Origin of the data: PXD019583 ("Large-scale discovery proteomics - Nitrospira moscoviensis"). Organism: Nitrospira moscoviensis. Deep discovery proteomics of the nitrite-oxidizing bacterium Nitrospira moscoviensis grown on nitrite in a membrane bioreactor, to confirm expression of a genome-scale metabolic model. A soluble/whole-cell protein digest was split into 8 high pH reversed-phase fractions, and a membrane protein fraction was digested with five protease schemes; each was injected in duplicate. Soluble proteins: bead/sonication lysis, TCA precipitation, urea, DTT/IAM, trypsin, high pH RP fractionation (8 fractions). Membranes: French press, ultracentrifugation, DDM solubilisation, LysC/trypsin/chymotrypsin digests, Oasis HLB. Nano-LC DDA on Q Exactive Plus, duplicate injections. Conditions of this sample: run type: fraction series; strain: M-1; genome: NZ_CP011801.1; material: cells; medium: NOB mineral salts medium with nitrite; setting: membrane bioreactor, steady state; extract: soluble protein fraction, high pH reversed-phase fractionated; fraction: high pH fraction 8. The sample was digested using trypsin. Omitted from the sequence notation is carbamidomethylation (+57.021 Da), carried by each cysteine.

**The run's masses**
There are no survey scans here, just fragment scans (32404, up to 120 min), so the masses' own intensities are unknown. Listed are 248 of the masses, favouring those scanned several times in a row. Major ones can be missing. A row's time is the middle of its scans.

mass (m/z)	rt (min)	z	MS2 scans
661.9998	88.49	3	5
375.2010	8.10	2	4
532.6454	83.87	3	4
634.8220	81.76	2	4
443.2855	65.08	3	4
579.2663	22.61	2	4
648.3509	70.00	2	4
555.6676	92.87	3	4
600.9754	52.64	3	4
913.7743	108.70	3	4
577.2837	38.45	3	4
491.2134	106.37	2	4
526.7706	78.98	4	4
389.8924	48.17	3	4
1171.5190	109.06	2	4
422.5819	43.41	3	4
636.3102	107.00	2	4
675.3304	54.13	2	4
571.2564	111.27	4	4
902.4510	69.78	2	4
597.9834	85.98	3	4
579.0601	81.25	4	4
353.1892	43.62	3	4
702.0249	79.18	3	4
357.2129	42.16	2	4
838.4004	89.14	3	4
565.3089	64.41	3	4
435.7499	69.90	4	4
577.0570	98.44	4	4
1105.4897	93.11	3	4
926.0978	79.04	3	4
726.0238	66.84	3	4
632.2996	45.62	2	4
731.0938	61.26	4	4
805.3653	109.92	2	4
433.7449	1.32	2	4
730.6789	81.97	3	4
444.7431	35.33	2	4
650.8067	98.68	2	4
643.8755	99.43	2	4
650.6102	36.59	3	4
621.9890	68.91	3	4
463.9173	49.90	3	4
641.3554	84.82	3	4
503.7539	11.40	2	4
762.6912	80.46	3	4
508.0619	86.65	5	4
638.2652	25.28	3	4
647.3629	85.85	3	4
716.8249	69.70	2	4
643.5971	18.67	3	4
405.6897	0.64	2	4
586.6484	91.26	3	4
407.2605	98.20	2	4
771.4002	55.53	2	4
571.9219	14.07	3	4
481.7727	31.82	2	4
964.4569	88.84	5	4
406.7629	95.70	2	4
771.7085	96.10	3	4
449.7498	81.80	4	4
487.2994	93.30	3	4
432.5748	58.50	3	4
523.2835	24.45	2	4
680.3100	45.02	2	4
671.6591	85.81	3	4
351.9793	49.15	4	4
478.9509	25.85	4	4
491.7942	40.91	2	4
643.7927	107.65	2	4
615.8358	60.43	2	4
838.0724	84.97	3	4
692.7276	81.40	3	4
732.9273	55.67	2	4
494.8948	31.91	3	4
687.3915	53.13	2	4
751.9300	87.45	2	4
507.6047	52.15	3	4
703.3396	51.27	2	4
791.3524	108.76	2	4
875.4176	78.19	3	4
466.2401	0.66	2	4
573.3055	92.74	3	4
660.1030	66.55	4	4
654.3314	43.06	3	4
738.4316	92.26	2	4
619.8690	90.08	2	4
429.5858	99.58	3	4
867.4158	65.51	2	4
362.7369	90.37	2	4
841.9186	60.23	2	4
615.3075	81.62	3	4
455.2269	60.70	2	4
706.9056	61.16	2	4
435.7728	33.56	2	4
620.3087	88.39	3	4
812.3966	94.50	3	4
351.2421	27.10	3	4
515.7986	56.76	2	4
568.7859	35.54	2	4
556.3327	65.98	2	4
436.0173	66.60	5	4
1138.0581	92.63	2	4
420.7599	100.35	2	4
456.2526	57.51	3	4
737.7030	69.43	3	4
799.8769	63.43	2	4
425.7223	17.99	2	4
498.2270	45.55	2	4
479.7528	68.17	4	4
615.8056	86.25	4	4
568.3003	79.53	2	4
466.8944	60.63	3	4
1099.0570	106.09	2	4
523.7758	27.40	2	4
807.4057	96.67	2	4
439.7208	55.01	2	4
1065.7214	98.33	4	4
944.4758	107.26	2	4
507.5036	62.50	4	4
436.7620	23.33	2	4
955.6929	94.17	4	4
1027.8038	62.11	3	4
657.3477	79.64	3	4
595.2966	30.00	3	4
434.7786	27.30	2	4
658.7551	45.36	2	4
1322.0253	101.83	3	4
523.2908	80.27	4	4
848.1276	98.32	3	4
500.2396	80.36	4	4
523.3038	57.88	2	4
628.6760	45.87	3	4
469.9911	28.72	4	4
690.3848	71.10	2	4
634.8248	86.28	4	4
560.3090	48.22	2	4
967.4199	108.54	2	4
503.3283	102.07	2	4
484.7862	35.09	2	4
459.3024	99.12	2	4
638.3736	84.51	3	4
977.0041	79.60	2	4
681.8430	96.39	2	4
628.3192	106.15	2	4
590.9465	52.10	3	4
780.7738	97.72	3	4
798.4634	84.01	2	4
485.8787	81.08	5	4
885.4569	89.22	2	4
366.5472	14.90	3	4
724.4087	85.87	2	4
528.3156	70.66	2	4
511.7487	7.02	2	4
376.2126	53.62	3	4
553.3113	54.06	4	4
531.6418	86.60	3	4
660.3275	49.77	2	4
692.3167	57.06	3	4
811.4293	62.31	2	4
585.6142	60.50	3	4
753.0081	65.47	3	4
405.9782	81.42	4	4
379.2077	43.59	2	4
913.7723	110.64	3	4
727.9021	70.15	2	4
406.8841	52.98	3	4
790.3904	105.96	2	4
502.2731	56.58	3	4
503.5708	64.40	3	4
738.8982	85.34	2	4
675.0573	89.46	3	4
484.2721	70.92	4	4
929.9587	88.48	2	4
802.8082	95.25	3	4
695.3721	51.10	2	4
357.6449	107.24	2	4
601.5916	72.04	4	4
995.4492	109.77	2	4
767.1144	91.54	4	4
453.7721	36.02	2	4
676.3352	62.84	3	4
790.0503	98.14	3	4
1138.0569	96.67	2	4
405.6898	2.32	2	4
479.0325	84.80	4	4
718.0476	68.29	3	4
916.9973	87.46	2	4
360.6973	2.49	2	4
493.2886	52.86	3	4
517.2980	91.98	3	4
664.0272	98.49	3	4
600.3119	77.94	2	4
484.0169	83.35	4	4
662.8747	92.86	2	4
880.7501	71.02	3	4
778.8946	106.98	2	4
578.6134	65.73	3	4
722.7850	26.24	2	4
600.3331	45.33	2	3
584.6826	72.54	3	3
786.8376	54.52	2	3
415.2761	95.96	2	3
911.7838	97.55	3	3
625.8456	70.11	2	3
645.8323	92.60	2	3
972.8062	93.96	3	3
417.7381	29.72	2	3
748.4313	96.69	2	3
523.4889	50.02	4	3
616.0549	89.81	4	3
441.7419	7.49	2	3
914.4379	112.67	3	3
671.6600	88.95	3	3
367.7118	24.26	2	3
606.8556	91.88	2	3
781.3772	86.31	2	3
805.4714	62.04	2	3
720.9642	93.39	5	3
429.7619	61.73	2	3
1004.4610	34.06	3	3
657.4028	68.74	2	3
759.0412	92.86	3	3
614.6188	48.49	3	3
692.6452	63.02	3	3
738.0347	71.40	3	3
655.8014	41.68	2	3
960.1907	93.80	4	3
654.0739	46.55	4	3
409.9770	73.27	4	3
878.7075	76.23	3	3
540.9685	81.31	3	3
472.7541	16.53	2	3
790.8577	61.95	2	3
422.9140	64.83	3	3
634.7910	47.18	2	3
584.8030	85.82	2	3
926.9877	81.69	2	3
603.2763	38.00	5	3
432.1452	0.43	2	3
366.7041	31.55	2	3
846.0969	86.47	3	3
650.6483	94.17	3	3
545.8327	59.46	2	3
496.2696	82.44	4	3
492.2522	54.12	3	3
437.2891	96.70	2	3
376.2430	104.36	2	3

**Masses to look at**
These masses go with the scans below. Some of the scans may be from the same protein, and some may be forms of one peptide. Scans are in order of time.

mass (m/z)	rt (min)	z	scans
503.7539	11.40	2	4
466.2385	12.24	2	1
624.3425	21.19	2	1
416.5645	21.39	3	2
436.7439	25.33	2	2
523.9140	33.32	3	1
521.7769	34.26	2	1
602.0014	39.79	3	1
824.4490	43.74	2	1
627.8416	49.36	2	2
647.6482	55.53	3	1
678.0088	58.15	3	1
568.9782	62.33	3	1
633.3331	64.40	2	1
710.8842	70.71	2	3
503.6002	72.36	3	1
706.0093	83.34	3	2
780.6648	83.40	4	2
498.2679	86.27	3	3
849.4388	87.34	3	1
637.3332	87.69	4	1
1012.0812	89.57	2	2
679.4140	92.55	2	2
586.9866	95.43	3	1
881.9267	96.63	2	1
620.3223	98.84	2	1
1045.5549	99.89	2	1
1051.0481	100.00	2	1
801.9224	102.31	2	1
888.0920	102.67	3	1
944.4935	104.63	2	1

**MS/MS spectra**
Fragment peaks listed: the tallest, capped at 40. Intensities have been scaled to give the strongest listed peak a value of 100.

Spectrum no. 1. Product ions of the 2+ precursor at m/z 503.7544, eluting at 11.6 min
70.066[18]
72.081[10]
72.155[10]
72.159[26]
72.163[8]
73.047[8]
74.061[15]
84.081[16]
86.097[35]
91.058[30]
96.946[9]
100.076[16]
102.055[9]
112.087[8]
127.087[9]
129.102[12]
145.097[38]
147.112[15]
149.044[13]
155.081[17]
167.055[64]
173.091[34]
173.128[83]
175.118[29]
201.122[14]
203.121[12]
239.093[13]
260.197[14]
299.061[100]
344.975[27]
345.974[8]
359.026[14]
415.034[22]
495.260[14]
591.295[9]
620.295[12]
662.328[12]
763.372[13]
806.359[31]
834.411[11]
ID: ATATADSELK - 99%
Source protein: Uncharacterized protein (NITMOv2_3645, A0A0K2GHE7)
What each peak is:
74.06 imm. T
84.08 imm. K-NH3
86.10 imm. L/I
102.06 imm. E
129.10 y1-H2O
145.10 a2
147.11 y1
155.08 b2-H2O
173.09 b2
260.20 y2
591.30 y5
662.33 y6
763.37 y7
834.41 y8

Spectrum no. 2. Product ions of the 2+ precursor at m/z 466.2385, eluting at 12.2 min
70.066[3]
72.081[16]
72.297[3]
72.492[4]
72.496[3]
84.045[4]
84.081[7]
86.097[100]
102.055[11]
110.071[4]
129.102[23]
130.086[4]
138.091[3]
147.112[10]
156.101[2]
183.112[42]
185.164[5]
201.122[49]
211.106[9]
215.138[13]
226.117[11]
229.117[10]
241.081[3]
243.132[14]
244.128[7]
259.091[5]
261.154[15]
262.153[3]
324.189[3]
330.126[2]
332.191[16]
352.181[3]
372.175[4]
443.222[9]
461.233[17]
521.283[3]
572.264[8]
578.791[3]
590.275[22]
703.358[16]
ID: EVLEEANK - 99%
Source protein: Uncharacterized protein (NITMOv2_3415, A0A0K2GGR2)
What each peak is:
72.08 imm. V
84.05 imm. E-H2O
84.08 imm. K-NH3
86.10 imm. L/I
102.06 a1
129.10 y1-H2O
130.09 y1-NH3
147.11 y1
201.12 a2
211.11 b2-H2O
215.14 internal LE-CO
229.12 b2
241.08 internal EE-H2O
243.13 internal LE
244.13 y2-NH3
259.09 internal EE
261.15 y2
324.19 b3-H2O
330.13 internal EEA
332.19 y3
352.18 y6^2
372.18 internal LEE
443.22 y4-H2O
461.23 y4
572.26 y5-H2O
590.28 y5
703.36 y6

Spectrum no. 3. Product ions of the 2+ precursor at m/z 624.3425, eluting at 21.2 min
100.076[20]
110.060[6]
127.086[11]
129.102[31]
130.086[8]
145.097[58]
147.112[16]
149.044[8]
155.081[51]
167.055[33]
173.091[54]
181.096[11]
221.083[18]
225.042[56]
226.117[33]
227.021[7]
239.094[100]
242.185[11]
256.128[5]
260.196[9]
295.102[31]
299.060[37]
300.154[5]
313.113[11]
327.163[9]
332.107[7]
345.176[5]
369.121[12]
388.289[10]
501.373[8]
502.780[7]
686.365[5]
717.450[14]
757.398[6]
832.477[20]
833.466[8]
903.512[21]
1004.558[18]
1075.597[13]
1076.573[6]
Against scan 1, the neutral mass is about 241.18 Da heavier. The peaks in common include scan 1's b2, y1 and y2. Shifted by that mass: scan 1's y5 to 832.48 (y7 here), y6 to 903.51 (y8 here), y7 to 1004.56 (y9 here), y8 to 1075.60 (y10 here).
ID: ATATADSELKIK - 99%
Source protein: Uncharacterized protein (NITMOv2_3645, A0A0K2GHE7)
What each peak is:
129.10 y1-H2O
130.09 y1-NH3
145.10 a2
147.11 y1
155.08 b2-H2O
173.09 b2
226.12 b3-H2O
242.19 y2-H2O
260.20 y2
327.16 b4-H2O
332.11 internal DSE
345.18 b4
388.29 y3
501.37 y4
502.78 y9^2
717.45 y6
832.48 y7
903.51 y8
1004.56 y9
1075.60 y10

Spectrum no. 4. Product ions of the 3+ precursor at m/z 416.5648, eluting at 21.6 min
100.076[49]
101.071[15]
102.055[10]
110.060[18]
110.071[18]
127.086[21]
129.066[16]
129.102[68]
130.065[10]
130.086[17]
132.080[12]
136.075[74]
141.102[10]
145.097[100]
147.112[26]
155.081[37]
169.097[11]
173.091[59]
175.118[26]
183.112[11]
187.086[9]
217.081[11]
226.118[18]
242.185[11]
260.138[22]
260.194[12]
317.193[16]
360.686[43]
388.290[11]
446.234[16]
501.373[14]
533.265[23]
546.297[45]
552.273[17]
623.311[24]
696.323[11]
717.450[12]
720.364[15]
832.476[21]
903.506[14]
The same neutral mass as scan 3, in a different charge state and at about the same time. Recurring here: that scan's b2, y1, y2, y3, y4, y6, y7 and y8.
ID: ATATADSELKIK - 99%
Source protein: Uncharacterized protein (NITMOv2_3645, A0A0K2GHE7)
What each peak is:
102.06 imm. E
129.10 y1-H2O
130.09 y1-NH3
145.10 a2
147.11 y1
155.08 b2-H2O
173.09 b2
226.12 b3-H2O
242.19 y2-H2O
260.19 y2
388.29 y3
501.37 y4
717.45 y6
832.48 y7
903.51 y8

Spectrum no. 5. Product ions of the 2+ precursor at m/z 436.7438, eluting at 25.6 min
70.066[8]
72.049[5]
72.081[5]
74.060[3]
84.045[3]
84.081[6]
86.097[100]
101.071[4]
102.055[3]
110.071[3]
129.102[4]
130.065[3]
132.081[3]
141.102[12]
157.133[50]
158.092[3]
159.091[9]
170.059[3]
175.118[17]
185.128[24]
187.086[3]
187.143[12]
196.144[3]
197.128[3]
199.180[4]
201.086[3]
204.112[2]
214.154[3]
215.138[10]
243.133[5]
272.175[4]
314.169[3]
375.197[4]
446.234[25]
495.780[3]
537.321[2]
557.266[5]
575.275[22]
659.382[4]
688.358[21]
ID: ALLEAAER - 99%
Source protein: Response regulator, LuxR family (NITMOv2_4038, A0A0K2GIJ7)
What each peak is:
84.05 imm. E-H2O
86.10 imm. L/I
102.06 imm. E
157.13 a2
158.09 y1-NH3
175.12 y1
185.13 b2
201.09 internal EA
215.14 internal LE-CO
243.13 internal LE
314.17 internal LEA
375.20 y3
446.23 y4
557.27 y5-H2O
575.28 y5
688.36 y6

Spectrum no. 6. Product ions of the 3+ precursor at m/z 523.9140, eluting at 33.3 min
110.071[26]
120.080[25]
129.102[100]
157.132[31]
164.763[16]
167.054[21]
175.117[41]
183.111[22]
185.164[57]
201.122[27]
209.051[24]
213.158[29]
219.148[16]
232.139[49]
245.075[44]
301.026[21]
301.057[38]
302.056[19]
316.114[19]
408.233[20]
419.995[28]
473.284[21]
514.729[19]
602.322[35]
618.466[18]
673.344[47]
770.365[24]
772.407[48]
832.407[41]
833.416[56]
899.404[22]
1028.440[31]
ID: LDEAIEECHNAIR - 90%
Source protein: Tetratricopeptide repeat protein (NITMOv2_0946, A0A0K2G8W4)
What each peak is:
110.07 imm. H
175.12 y1
201.12 a2
473.28 y4
514.73 y8^2
770.37 y6
899.40 y7
1028.44 y8

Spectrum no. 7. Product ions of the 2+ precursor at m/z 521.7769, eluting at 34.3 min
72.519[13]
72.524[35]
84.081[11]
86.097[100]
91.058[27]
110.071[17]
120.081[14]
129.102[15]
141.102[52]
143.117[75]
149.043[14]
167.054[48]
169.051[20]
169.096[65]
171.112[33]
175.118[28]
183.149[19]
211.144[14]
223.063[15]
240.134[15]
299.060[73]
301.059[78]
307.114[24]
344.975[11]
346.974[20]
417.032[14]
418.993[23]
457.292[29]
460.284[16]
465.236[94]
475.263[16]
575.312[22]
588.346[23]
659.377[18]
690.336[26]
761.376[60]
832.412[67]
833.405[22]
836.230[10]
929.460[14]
ID: IPAADDLTAR - 99%
Source protein: Response regulator, LuxR family (NITMOv2_4038, A0A0K2GIJ7)
What each peak is:
86.10 imm. L/I
175.12 y1
183.15 a2
211.14 b2
240.13 internal PAA
460.28 y4
465.24 y9^2
575.31 y5
690.34 y6
761.38 y7
832.41 y8
929.46 y9

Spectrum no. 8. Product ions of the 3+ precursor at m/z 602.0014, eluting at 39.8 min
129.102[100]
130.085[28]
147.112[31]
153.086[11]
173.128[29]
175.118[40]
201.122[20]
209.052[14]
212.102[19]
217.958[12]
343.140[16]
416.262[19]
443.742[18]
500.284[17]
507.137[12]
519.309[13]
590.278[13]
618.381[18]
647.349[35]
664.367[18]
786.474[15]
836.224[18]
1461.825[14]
ID: RLTEFKENPAVSVSVK - 90%
Source protein: Uncharacterized protein (NITMOv2_3415, A0A0K2GGR2)
What each peak is:
129.10 y1-H2O
130.09 y1-NH3
147.11 y1
443.74 b7-H2O^2
500.28 b4
519.31 y5
618.38 y6
647.35 b5
786.47 y8

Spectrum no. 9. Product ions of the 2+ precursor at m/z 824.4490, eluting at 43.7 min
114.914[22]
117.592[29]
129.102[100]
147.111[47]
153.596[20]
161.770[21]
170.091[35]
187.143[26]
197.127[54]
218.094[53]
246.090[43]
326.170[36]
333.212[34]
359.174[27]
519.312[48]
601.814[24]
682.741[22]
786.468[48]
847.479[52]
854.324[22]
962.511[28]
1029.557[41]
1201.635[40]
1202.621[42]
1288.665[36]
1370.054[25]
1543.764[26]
Against scan 8, this peptide measures about 156.10 Da lighter. The peaks in common include that scan's y1, y5 and y8.
ID: LTEFKENPAVSVSVK - 90%
Source protein: Uncharacterized protein (NITMOv2_3415, A0A0K2GGR2)
What each peak is:
129.10 y1-H2O
147.11 y1
187.14 a2
197.13 b2-H2O
326.17 b3-H2O
333.21 y3
519.31 y5
786.47 y8
1029.56 y10

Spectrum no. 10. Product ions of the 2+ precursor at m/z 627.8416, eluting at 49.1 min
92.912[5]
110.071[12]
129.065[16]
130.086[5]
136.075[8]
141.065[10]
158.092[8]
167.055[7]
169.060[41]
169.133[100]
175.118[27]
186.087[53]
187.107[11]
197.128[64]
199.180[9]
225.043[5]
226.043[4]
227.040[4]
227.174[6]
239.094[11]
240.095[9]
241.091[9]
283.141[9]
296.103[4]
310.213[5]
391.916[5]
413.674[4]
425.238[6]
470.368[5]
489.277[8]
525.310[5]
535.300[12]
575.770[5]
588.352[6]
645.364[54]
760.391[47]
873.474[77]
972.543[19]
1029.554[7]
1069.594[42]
ID: GQPVLDGVNSLR - 99%
Source protein: Uncharacterized protein (NITMOv2_3298, A0A0K2GFG2)
What each peak is:
158.09 a2
169.06 b2-NH3
169.13 internal PV-CO
175.12 y1
186.09 b2
197.13 internal PV
283.14 b3
310.21 internal PVL
425.24 internal PVLD
489.28 y4
535.30 y10^2
645.36 y6
760.39 y7
873.47 y8
972.54 y9
1069.59 y10

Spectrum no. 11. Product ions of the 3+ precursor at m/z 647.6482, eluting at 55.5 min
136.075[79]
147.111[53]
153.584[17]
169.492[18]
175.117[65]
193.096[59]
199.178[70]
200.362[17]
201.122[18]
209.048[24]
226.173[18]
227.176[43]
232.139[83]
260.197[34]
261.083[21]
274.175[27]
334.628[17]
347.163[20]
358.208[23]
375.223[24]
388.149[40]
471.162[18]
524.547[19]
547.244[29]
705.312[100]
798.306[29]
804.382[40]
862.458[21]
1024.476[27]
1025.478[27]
ID: LLLEEHCELVGTAEDGR - 99%
Source protein: Response regulator, LuxR family (NITMOv2_4038, A0A0K2GIJ7)
What each peak is:
175.12 y1
199.18 a2
227.18 b2
232.14 y2
347.16 y3
547.24 y5
705.31 y7
804.38 y8
1024.48 b8
1025.48 b8 13C

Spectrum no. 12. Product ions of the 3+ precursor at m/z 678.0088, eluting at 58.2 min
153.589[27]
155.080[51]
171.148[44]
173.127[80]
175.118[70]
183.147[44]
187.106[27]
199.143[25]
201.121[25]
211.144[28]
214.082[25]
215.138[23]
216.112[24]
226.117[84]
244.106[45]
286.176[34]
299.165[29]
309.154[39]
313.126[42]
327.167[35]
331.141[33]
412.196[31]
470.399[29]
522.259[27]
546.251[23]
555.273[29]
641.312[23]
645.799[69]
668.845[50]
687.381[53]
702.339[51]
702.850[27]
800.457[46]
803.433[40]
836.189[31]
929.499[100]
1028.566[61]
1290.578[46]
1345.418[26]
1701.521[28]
ID: unknown

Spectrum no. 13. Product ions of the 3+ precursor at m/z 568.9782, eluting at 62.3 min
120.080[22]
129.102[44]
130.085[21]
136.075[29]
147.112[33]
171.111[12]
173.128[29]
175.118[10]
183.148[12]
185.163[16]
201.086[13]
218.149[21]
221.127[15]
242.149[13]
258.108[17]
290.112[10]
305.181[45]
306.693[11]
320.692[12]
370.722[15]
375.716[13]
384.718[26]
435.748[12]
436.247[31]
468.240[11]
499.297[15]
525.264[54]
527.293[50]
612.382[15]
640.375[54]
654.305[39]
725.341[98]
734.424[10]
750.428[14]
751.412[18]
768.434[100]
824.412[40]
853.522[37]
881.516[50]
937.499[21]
ID: QREILQLVAEGYSAK - 99%
Source protein: Response regulator, LuxR family (NITMOv2_4038, A0A0K2GIJ7)
What each peak is:
129.10 y1-H2O
130.09 y1-NH3
136.08 imm. Y
147.11 y1
171.11 internal VA
201.09 internal AE
218.15 y2
242.15 internal LQ
258.11 internal AEG
305.18 y3
320.69 b5^2
375.72 b6-H2O^2
384.72 b6^2
468.24 y4
499.30 a4
525.26 y5
527.29 b4
612.38 a5
640.38 b5
654.31 y6
725.34 y7
750.43 b6-H2O
751.41 b6-NH3
768.43 b6
824.41 y8
853.52 a7
881.52 b7
937.50 y9

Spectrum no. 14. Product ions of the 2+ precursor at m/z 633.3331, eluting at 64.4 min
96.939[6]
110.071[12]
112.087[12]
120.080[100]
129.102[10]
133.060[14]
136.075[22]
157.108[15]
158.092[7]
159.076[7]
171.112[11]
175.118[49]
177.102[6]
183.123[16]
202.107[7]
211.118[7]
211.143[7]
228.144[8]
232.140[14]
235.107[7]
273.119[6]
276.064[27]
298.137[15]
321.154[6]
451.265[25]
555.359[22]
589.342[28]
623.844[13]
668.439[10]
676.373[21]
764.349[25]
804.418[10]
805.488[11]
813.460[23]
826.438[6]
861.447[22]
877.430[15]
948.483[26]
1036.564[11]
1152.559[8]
ID: LGFSGQSPFLGR - 99%
Source protein: Acyloxyacyl hydrolase (NITMOv2_1399, A0A0K2GA25)
What each peak is:
112.09 imm. R-NH3
120.08 imm. F
157.11 y1-H2O
158.09 y1-NH3
171.11 b2
175.12 y1
232.14 y2
235.11 internal FS
273.12 internal SGQ
589.34 y5
676.37 y6
861.45 y8
948.48 y9
1152.56 y11

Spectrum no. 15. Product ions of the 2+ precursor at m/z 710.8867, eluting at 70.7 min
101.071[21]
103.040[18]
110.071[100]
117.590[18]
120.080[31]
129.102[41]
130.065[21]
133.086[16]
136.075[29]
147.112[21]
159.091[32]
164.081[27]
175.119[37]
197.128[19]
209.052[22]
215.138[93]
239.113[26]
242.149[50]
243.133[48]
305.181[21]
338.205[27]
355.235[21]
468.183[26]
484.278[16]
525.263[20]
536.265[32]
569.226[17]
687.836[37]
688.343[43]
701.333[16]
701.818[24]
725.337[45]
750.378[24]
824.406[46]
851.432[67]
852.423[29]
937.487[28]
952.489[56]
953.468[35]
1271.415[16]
Compared with scan 13, the neutral mass is about 284.15 Da lighter. Shared peaks include scan 13's y1, y3, y5, y7, y8 and y9. Shifted by that mass: that scan's b4 to 243.13 (b2 here), b6 to 484.28 (b4 here).
ID: EILQLVAEGYSAK - 99%
Source protein: Response regulator, LuxR family (NITMOv2_4038, A0A0K2GIJ7)
What each peak is:
101.07 imm. Q
129.10 y1-H2O
136.08 imm. Y
147.11 y1
215.14 a2
243.13 b2
305.18 y3
338.21 b3-H2O
355.24 internal ILQ
484.28 b4
525.26 y5
725.34 y7
824.41 y8
937.49 y9

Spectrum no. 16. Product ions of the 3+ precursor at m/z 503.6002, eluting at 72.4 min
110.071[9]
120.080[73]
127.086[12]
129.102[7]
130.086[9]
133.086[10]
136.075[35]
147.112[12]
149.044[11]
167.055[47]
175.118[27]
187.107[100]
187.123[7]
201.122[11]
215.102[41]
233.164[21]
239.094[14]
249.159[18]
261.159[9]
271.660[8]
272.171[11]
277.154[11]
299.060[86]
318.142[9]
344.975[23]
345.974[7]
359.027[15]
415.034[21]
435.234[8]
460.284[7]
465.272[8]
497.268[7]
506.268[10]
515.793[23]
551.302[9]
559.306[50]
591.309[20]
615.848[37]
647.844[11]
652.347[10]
ID: DVISTFLTM[Oxidation]GRPR - 90%
Source protein: Response regulator, LuxR family (NITMOv2_4038, A0A0K2GIJ7)
What each peak is:
120.08 imm. F
175.12 y1
187.11 a2
215.10 b2
272.17 y2
497.27 y8^2
559.31 y10-CH4SO^2
591.31 y10^2
615.85 y11-CH4SO^2
647.84 y11^2

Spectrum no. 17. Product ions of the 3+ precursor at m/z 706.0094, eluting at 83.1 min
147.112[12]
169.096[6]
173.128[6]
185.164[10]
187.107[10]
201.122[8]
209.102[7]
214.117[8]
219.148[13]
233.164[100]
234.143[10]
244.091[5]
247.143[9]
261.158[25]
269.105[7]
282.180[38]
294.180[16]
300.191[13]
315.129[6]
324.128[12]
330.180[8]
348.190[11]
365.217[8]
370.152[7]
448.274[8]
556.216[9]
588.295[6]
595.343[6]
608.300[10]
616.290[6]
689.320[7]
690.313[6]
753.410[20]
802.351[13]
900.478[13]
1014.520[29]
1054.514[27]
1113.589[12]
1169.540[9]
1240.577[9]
ID: FIFVTMHADPSYVNEAFK - 99%
Source protein: Response regulator, LuxR family (NITMOv2_4038, A0A0K2GIJ7)
What each peak is:
147.11 y1
173.13 internal VT-CO
201.12 internal VT
209.10 internal HA
214.12 internal VN
219.15 internal FV-CO
233.16 a2
244.09 internal NE
247.14 internal FV
261.16 b2
269.11 internal MH
294.18 y2
315.13 internal NEA
324.13 internal HAD
348.19 y3-NH3
365.22 y3
370.15 internal TMH
608.30 y5
689.32 y12^2
1054.51 y9
1169.54 y10
1240.58 y11
Likely co-fragmented peptide: VSLVNFGTFTISK (2+, m/z 706.89): b2 187.11, y2 234.14, b3 300.19, y4 448.27, y5 595.34, y7 753.41, y8 900.48, y9 1014.52, y10 1113.59

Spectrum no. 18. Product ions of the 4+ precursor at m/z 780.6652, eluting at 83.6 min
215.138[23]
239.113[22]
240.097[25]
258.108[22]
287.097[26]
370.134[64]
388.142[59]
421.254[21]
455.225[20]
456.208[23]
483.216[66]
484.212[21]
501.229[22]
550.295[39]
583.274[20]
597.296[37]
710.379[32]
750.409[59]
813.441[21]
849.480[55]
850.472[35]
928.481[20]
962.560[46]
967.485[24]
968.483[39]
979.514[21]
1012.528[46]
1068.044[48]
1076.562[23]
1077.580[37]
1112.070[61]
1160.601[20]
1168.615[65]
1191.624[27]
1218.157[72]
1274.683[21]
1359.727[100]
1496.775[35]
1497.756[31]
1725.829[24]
ID: no reliable match

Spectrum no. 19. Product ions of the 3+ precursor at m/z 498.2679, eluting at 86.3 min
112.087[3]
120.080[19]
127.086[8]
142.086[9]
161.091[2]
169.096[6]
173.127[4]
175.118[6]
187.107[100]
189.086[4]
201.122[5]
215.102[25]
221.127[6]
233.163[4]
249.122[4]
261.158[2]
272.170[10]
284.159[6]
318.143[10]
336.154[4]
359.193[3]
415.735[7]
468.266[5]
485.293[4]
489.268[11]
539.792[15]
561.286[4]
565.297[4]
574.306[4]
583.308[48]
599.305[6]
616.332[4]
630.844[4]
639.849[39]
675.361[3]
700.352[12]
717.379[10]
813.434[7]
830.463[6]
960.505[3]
Compared with scan 16, this peptide measures about 16.00 Da lighter. Recurring here: that scan's b2, y1 and y2. Shifted by that mass, divided by the ion's charge: scan 16's y8^2 to 489.27, y10^2 to 583.31, y11^2 to 639.85.
ID: DVISTFLTMGRPR - 99%
Source protein: Response regulator, LuxR family (NITMOv2_4038, A0A0K2GIJ7)
What each peak is:
112.09 imm. R-NH3
120.08 imm. F
161.09 internal ST-CO
173.13 internal IS-CO
175.12 y1
187.11 a2
189.09 internal ST
201.12 internal IS
215.10 b2
221.13 internal TF-CO
233.16 internal FL-CO
249.12 internal TF
261.16 internal FL
272.17 y2
318.14 internal STF-H2O
336.15 internal STF
359.19 y6^2
415.74 y7^2
468.27 y4-NH3
485.29 y4
489.27 y8^2
539.79 y9^2
574.31 y10-H2O^2
583.31 y10^2
599.31 y5-NH3
616.33 y5
630.84 y11-H2O^2
639.85 y11^2
700.35 y6-NH3
717.38 y6
813.43 y7-NH3
830.46 y7
960.51 y8-NH3

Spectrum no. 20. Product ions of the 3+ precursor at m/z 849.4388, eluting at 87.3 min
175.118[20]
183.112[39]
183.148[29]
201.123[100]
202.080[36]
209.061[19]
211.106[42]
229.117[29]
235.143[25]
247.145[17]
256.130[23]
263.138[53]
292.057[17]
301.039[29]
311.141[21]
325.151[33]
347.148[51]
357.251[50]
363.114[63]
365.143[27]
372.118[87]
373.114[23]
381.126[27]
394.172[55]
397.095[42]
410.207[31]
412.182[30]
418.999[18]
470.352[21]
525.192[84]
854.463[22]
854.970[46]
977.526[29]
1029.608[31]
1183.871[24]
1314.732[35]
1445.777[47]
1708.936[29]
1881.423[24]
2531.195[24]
ID: EVNSYFVYVMGEVARPGKYPLK - 90%
Source protein: Uncharacterized protein (NITMOv2_3415, A0A0K2GGR2)
What each peak is:
201.12 a2
211.11 b2-H2O
229.12 b2
325.15 b3-H2O
357.25 y3
365.14 internal NSY
410.21 internal YFV
412.18 b4-H2O
854.46 y15^2
977.53 y17^2
1029.61 y9
1314.73 y12
1445.78 y13

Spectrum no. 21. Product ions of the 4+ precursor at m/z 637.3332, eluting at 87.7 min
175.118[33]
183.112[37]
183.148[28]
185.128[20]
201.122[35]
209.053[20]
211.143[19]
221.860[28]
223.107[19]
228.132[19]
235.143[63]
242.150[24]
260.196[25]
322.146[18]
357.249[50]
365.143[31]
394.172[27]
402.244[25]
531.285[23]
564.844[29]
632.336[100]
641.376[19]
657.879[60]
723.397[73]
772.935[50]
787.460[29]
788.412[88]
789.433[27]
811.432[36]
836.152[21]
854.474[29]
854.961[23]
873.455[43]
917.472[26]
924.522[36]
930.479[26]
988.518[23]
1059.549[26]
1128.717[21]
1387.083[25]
ID: EVNSYFVYVMGEVARPGKYPLK - 90%
Source protein: Uncharacterized protein (NITMOv2_3415, A0A0K2GGR2)
What each peak is:
201.12 a2
260.20 y2
357.25 y3
365.14 internal NSY
564.84 y10^2
657.88 y12^2
723.40 y13^2
772.94 y14^2
854.47 y15^2
Likely co-fragmented peptide: ASAGLIVAGLAAEGVTEVQR (3+, m/z 638.02): y1 175.12, y3 402.24, y4 531.29, y5 632.34, y8 917.47

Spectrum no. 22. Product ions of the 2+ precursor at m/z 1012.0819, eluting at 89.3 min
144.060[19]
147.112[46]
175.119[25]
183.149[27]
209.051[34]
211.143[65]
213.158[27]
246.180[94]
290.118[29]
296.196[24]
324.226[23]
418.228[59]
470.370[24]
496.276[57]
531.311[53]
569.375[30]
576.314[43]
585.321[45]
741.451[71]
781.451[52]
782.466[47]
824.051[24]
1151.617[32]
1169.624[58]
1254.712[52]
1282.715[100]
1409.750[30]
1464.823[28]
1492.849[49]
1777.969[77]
ID: LTVVRPDGMISLPLIGDVK - 90%
Source protein: Uncharacterized protein (NITMOv2_3415, A0A0K2GGR2)
What each peak is:
147.11 y1
183.15 internal LP-CO
211.14 internal LP
246.18 y2
296.20 b3-H2O
324.23 internal LPL
418.23 y4
496.28 internal PLIGD
531.31 y5
569.38 b5
576.31 b11-H2O^2
585.32 b11^2
741.45 y7
781.45 b7
1151.62 b11-H2O
1169.62 b11
1254.71 a12
1282.72 b12
1492.85 b14
1777.97 b17

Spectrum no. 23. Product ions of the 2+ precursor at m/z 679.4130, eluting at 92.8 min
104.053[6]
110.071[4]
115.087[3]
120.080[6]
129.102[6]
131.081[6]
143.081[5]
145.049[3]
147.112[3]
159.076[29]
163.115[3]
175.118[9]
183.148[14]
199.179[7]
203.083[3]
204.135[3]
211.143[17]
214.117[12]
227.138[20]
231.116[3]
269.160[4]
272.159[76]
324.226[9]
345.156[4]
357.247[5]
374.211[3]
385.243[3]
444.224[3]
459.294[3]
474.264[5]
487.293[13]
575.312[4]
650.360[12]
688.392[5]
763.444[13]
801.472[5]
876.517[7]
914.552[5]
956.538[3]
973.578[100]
ID: SALIPLLYLAQR - 99%
Source protein: NADH-quinone oxidoreductase, subunit E (nuoE, A0A0K2G7N5)
What each peak is:
131.08 a2
159.08 b2
175.12 y1
183.15 internal IP-CO
211.14 internal IP
272.16 b3
324.23 internal LIP
357.25 a4
374.21 y3
385.24 b4
487.29 y4
650.36 y5
763.44 y6
876.52 y7
973.58 y8
Likely co-fragmented peptide: AAAMVLIITGNVGK (2+, m/z 679.39): b2 143.08, y1 147.11, y2 204.14, b3 214.12, b4 345.16, b5 444.22, y5 474.26, y6 575.31, y7 688.39

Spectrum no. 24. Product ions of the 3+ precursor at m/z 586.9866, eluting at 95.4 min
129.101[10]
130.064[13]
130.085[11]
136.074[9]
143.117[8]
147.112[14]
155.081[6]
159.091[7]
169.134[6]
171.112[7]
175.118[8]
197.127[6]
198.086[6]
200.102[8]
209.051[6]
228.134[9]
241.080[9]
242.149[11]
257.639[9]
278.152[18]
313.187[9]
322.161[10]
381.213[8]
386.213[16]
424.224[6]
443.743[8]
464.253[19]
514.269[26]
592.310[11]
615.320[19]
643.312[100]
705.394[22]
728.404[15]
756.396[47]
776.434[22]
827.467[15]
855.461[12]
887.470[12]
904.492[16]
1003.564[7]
ID: RSAAQELVQAIQSVMK - 99%
Source protein: Response regulator, LuxR family (NITMOv2_4038, A0A0K2GIJ7)
What each peak is:
129.10 y1-H2O
130.09 y1-NH3
147.11 y1
200.10 internal AQ
228.13 internal VQ
242.15 internal IQ
257.64 b5^2
278.15 y2
313.19 internal QAI
322.16 b6^2
386.21 b4
443.74 y8-H2O^2
464.25 y4
514.27 b5
592.31 y5
615.32 a6
643.31 b6
705.39 y6
728.40 a7
756.40 b7
776.43 y7
827.47 a8
855.46 b8
887.47 y8-NH3
904.49 y8
1003.56 y9

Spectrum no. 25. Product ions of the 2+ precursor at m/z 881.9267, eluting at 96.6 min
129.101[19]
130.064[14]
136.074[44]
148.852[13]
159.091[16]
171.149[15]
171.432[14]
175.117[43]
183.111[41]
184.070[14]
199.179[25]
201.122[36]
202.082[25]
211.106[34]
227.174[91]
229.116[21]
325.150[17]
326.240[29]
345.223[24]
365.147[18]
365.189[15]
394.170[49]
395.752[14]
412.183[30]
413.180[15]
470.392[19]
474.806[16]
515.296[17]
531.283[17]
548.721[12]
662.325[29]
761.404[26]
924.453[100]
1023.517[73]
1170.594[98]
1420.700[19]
Relative to scan 20, the neutral mass is about 783.46 Da lighter. Shared peaks include that scan's b2. Moved by the same mass: that scan's y12 to 531.28 (y5 here), y13 to 662.33 (y6 here).
ID: EVNSYFVYVMGEVAR - 99%
Source protein: Uncharacterized protein (NITMOv2_3415, A0A0K2GGR2)
What each peak is:
136.07 imm. Y
175.12 y1
184.07 internal NS-H2O
201.12 a2
202.08 internal NS
211.11 b2-H2O
229.12 b2
325.15 b3-H2O
345.22 y3
412.18 b4-H2O
531.28 y5
662.33 y6
761.40 y7
924.45 y8
1023.52 y9
1170.59 y10
1420.70 y12

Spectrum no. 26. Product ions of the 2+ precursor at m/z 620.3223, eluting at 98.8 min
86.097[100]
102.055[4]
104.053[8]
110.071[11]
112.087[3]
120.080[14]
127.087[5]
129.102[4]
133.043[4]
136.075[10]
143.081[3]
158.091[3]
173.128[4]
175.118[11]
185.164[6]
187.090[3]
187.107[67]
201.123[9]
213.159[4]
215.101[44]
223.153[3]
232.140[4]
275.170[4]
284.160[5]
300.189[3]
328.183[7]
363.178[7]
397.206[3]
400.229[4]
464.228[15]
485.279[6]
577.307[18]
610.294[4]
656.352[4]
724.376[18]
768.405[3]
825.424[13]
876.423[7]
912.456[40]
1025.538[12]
Compared with scan 19, the neutral mass is about 253.15 Da lighter. The peaks in common include scan 19's b2 and y1. Shifted by that mass: that scan's y4 to 232.14 (y2 here), y5 to 363.18 (y3 here), y6 to 464.23 (y4 here), y7 to 577.31 (y5 here).
ID: DVISTFLTMGR - 99%
Source protein: Response regulator, LuxR family (NITMOv2_4038, A0A0K2GIJ7)
What each peak is:
86.10 imm. L/I
104.05 imm. M
112.09 imm. R-NH3
120.08 imm. F
158.09 y1-NH3
173.13 internal IS-CO
175.12 y1
185.16 internal VI-CO
187.11 a2
201.12 internal IS
213.16 internal VI
215.10 b2
232.14 y2
300.19 a3
328.18 b3
363.18 y3
397.21 b4-H2O
464.23 y4
577.31 y5
724.38 y6
825.42 y7
912.46 y8
1025.54 y9

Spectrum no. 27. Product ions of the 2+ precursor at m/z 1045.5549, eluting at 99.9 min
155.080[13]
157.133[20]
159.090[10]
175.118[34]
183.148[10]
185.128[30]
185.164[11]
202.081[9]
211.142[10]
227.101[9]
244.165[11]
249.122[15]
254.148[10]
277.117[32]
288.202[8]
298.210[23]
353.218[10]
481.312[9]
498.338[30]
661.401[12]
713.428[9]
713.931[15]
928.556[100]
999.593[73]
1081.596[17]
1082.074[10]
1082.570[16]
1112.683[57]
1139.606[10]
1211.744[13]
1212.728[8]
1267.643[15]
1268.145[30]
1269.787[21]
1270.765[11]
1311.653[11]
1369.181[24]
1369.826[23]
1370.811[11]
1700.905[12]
ID: FELGGGCTGVIAPGLYPLLR - 99%
Source protein: Uncharacterized protein (NITMOv2_3298, A0A0K2GFG2)
What each peak is:
155.08 internal PG
157.13 internal IA-CO
175.12 y1
183.15 internal PL-CO
185.13 internal IA
211.14 internal PL
249.12 a2
277.12 b2
288.20 y2
481.31 y4-NH3
498.34 y4
661.40 y5
928.56 y8
999.59 y9
1112.68 y10
1211.74 y11
1369.83 y13
1700.91 y17

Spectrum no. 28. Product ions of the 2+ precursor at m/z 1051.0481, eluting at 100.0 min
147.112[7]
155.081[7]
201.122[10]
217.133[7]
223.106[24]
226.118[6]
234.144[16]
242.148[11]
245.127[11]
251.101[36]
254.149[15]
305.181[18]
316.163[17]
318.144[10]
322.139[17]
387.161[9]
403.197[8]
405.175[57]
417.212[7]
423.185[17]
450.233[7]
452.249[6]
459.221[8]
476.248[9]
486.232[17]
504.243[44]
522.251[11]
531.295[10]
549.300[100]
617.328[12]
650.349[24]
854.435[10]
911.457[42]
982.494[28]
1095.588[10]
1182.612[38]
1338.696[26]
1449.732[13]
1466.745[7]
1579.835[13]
ID: SYATVLQGVSLAGGFTPFASK - 99%
Source protein: Uncharacterized protein (NITMOv2_3415, A0A0K2GGR2)
What each peak is:
147.11 y1
201.12 internal TV
217.13 internal PF-CO
223.11 a2
234.14 y2
242.15 internal LQ
245.13 internal PF
251.10 b2
305.18 y3
316.16 internal PFA
322.14 b3
403.20 internal GFTP
405.18 b4-H2O
417.21 internal TPFA
423.19 b4
452.25 y4
504.24 b5-H2O
522.25 b5
531.30 y5-H2O
549.30 y5
617.33 b6-H2O
650.35 y6
854.44 y8
911.46 y9
982.49 y10
1095.59 y11
1182.61 y12
1338.70 y14
1449.73 y15-NH3
1466.75 y15
1579.84 y16

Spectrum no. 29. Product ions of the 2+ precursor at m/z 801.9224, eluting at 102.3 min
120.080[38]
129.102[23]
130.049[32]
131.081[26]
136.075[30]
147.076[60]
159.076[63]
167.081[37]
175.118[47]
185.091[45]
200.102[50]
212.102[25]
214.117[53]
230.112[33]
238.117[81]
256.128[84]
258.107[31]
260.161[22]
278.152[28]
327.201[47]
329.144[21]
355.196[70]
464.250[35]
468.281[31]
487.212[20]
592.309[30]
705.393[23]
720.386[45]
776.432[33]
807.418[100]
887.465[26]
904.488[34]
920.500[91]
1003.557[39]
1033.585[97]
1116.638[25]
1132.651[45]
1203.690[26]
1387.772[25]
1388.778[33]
Against scan 24, the neutral mass is about 156.11 Da lighter. Recurring here: scan 24's y2, y4, y5, y6, y7, y8 and y9. Shifted by that mass: that scan's b4 to 230.11 (b3 here), b6 to 487.21 (b5 here).
ID: SAAQELVQAIQSVMK - 90%
Source protein: Response regulator, LuxR family (NITMOv2_4038, A0A0K2GIJ7)
What each peak is:
129.10 y1-H2O
131.08 a2
159.08 b2
212.10 b3-H2O
230.11 b3
278.15 y2
329.14 internal AQE
464.25 y4
487.21 b5
592.31 y5
705.39 y6
776.43 y7
887.47 y8-NH3
904.49 y8
1003.56 y9
1116.64 y10

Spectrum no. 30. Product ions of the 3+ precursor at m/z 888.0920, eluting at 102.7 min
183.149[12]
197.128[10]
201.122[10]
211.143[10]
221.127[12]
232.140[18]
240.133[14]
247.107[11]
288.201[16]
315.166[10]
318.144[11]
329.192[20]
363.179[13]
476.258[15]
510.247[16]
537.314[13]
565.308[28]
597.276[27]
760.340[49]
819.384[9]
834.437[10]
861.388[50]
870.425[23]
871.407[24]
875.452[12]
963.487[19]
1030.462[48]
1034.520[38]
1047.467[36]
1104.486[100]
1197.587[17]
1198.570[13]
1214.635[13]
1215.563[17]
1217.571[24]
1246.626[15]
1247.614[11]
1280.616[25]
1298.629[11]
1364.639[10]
ID: SLNIHPTAEAYTFLGWTYSFMGR - 99%
Source protein: Tetratricopeptide repeat protein (NITMOv2_0946, A0A0K2G8W4)
What each peak is:
201.12 b2
232.14 y2
315.17 b3
363.18 y3
510.25 y4
537.31 a5
565.31 b5
597.28 y5
760.34 y6
834.44 b8
861.39 y7
963.49 b9
1034.52 b10
1047.47 y8
1104.49 y9
1197.59 b11
1217.57 y10
1280.62 b12-H2O
1298.63 b12
1364.64 y11

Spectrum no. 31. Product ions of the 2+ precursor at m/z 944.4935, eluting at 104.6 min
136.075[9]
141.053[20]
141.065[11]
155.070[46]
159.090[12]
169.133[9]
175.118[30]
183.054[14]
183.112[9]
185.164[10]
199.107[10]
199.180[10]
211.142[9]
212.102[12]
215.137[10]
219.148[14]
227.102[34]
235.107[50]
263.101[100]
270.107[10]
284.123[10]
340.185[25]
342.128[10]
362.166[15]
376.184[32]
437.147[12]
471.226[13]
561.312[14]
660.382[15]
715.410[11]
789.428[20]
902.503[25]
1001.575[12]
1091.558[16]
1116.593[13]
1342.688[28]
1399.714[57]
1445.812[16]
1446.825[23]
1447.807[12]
ID: DFLLGPEDVIEVTVWR - 99%
Source protein: Uncharacterized protein (NITMOv2_3415, A0A0K2GGR2)
What each peak is:
159.09 imm. W
175.12 y1
199.11 internal PE-CO
227.10 internal PE
235.11 a2
263.10 b2
284.12 internal GPE
342.13 internal PED
376.18 b3
561.31 y4
660.38 y5
789.43 y6
902.50 y7
1001.58 y8
1116.59 y9
1342.69 y11
1399.71 y12

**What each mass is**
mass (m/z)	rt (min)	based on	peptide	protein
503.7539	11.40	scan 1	ATATADSELK	Uncharacterized protein (A0A0K2GHE7)
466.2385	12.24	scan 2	EVLEEANK	Uncharacterized protein (A0A0K2GGR2)
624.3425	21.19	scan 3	ATATADSELKIK	Uncharacterized protein (A0A0K2GHE7)
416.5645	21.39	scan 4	ATATADSELKIK	Uncharacterized protein (A0A0K2GHE7)
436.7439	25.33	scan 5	ALLEAAER	Response regulator, LuxR family (A0A0K2GIJ7)
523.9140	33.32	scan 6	LDEAIEECHNAIR	Tetratricopeptide repeat protein (A0A0K2G8W4)
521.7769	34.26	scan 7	IPAADDLTAR	Response regulator, LuxR family (A0A0K2GIJ7)
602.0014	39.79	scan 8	RLTEFKENPAVSVSVK	Uncharacterized protein (A0A0K2GGR2)
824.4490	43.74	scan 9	LTEFKENPAVSVSVK	Uncharacterized protein (A0A0K2GGR2)
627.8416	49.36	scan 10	GQPVLDGVNSLR	Uncharacterized protein (A0A0K2GFG2)
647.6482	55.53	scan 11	LLLEEHCELVGTAEDGR	Response regulator, LuxR family (A0A0K2GIJ7)
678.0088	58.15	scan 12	not assigned	-
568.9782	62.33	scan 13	QREILQLVAEGYSAK	Response regulator, LuxR family (A0A0K2GIJ7)
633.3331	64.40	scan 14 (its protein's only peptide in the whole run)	LGFSGQSPFLGR	Acyloxyacyl hydrolase (A0A0K2GA25) (rests on one peptide)
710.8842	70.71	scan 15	EILQLVAEGYSAK	Response regulator, LuxR family (A0A0K2GIJ7)
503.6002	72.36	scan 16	DVISTFLTM[Oxidation]GRPR	Response regulator, LuxR family (A0A0K2GIJ7)
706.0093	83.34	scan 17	FIFVTMHADPSYVNEAFK	Response regulator, LuxR family (A0A0K2GIJ7)
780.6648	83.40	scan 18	not assigned	-
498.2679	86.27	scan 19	DVISTFLTMGRPR	Response regulator, LuxR family (A0A0K2GIJ7)
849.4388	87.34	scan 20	EVNSYFVYVMGEVARPGKYPLK	Uncharacterized protein (A0A0K2GGR2)
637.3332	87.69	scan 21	EVNSYFVYVMGEVARPGKYPLK	Uncharacterized protein (A0A0K2GGR2)
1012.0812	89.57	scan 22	LTVVRPDGMISLPLIGDVK	Uncharacterized protein (A0A0K2GGR2)
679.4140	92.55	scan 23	SALIPLLYLAQR	nuoE
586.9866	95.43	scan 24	RSAAQELVQAIQSVMK	Response regulator, LuxR family (A0A0K2GIJ7)
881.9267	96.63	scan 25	EVNSYFVYVMGEVAR	Uncharacterized protein (A0A0K2GGR2)
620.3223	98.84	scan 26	DVISTFLTMGR	Response regulator, LuxR family (A0A0K2GIJ7)
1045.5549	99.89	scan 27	FELGGGCTGVIAPGLYPLLR	Uncharacterized protein (A0A0K2GFG2)
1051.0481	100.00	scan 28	SYATVLQGVSLAGGFTPFASK	Uncharacterized protein (A0A0K2GGR2)
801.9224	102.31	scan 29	SAAQELVQAIQSVMK	Response regulator, LuxR family (A0A0K2GIJ7)
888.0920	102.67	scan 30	SLNIHPTAEAYTFLGWTYSFMGR	Tetratricopeptide repeat protein (A0A0K2G8W4)
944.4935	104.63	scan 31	DFLLGPEDVIEVTVWR	Uncharacterized protein (A0A0K2GGR2)

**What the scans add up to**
- Scans 1, 3 and 4: 2 peptides of Uncharacterized protein (NITMOv2_3645, A0A0K2GHE7). These scans cover residues 2-13 of its 40 residues.
- Scans 2, 8, 9, 20, 21, 22, 25, 28 and 31: 8 peptides of Uncharacterized protein (NITMOv2_3415, A0A0K2GGR2). These scans cover residues 40-47, 52-67, 74-92 and 108-166 of its 215 residues.
- Scans 5, 7, 11, 13, 15, 16, 17, 19, 24, 26 and 29: 10 peptides of Response regulator, LuxR family (NITMOv2_4038, A0A0K2GIJ7). These scans cover residues 21-45, 78-95, 105-120 and 132-169 of its 214 residues.
- Scans 6 and 30: 2 peptides of Tetratricopeptide repeat protein (NITMOv2_0946, A0A0K2G8W4). These scans cover residues 46-81 of its 171 residues.
- Scans 10 and 27: 2 peptides of Uncharacterized protein (NITMOv2_3298, A0A0K2GFG2). These scans cover residues 156-167 and 195-214 of its 279 residues.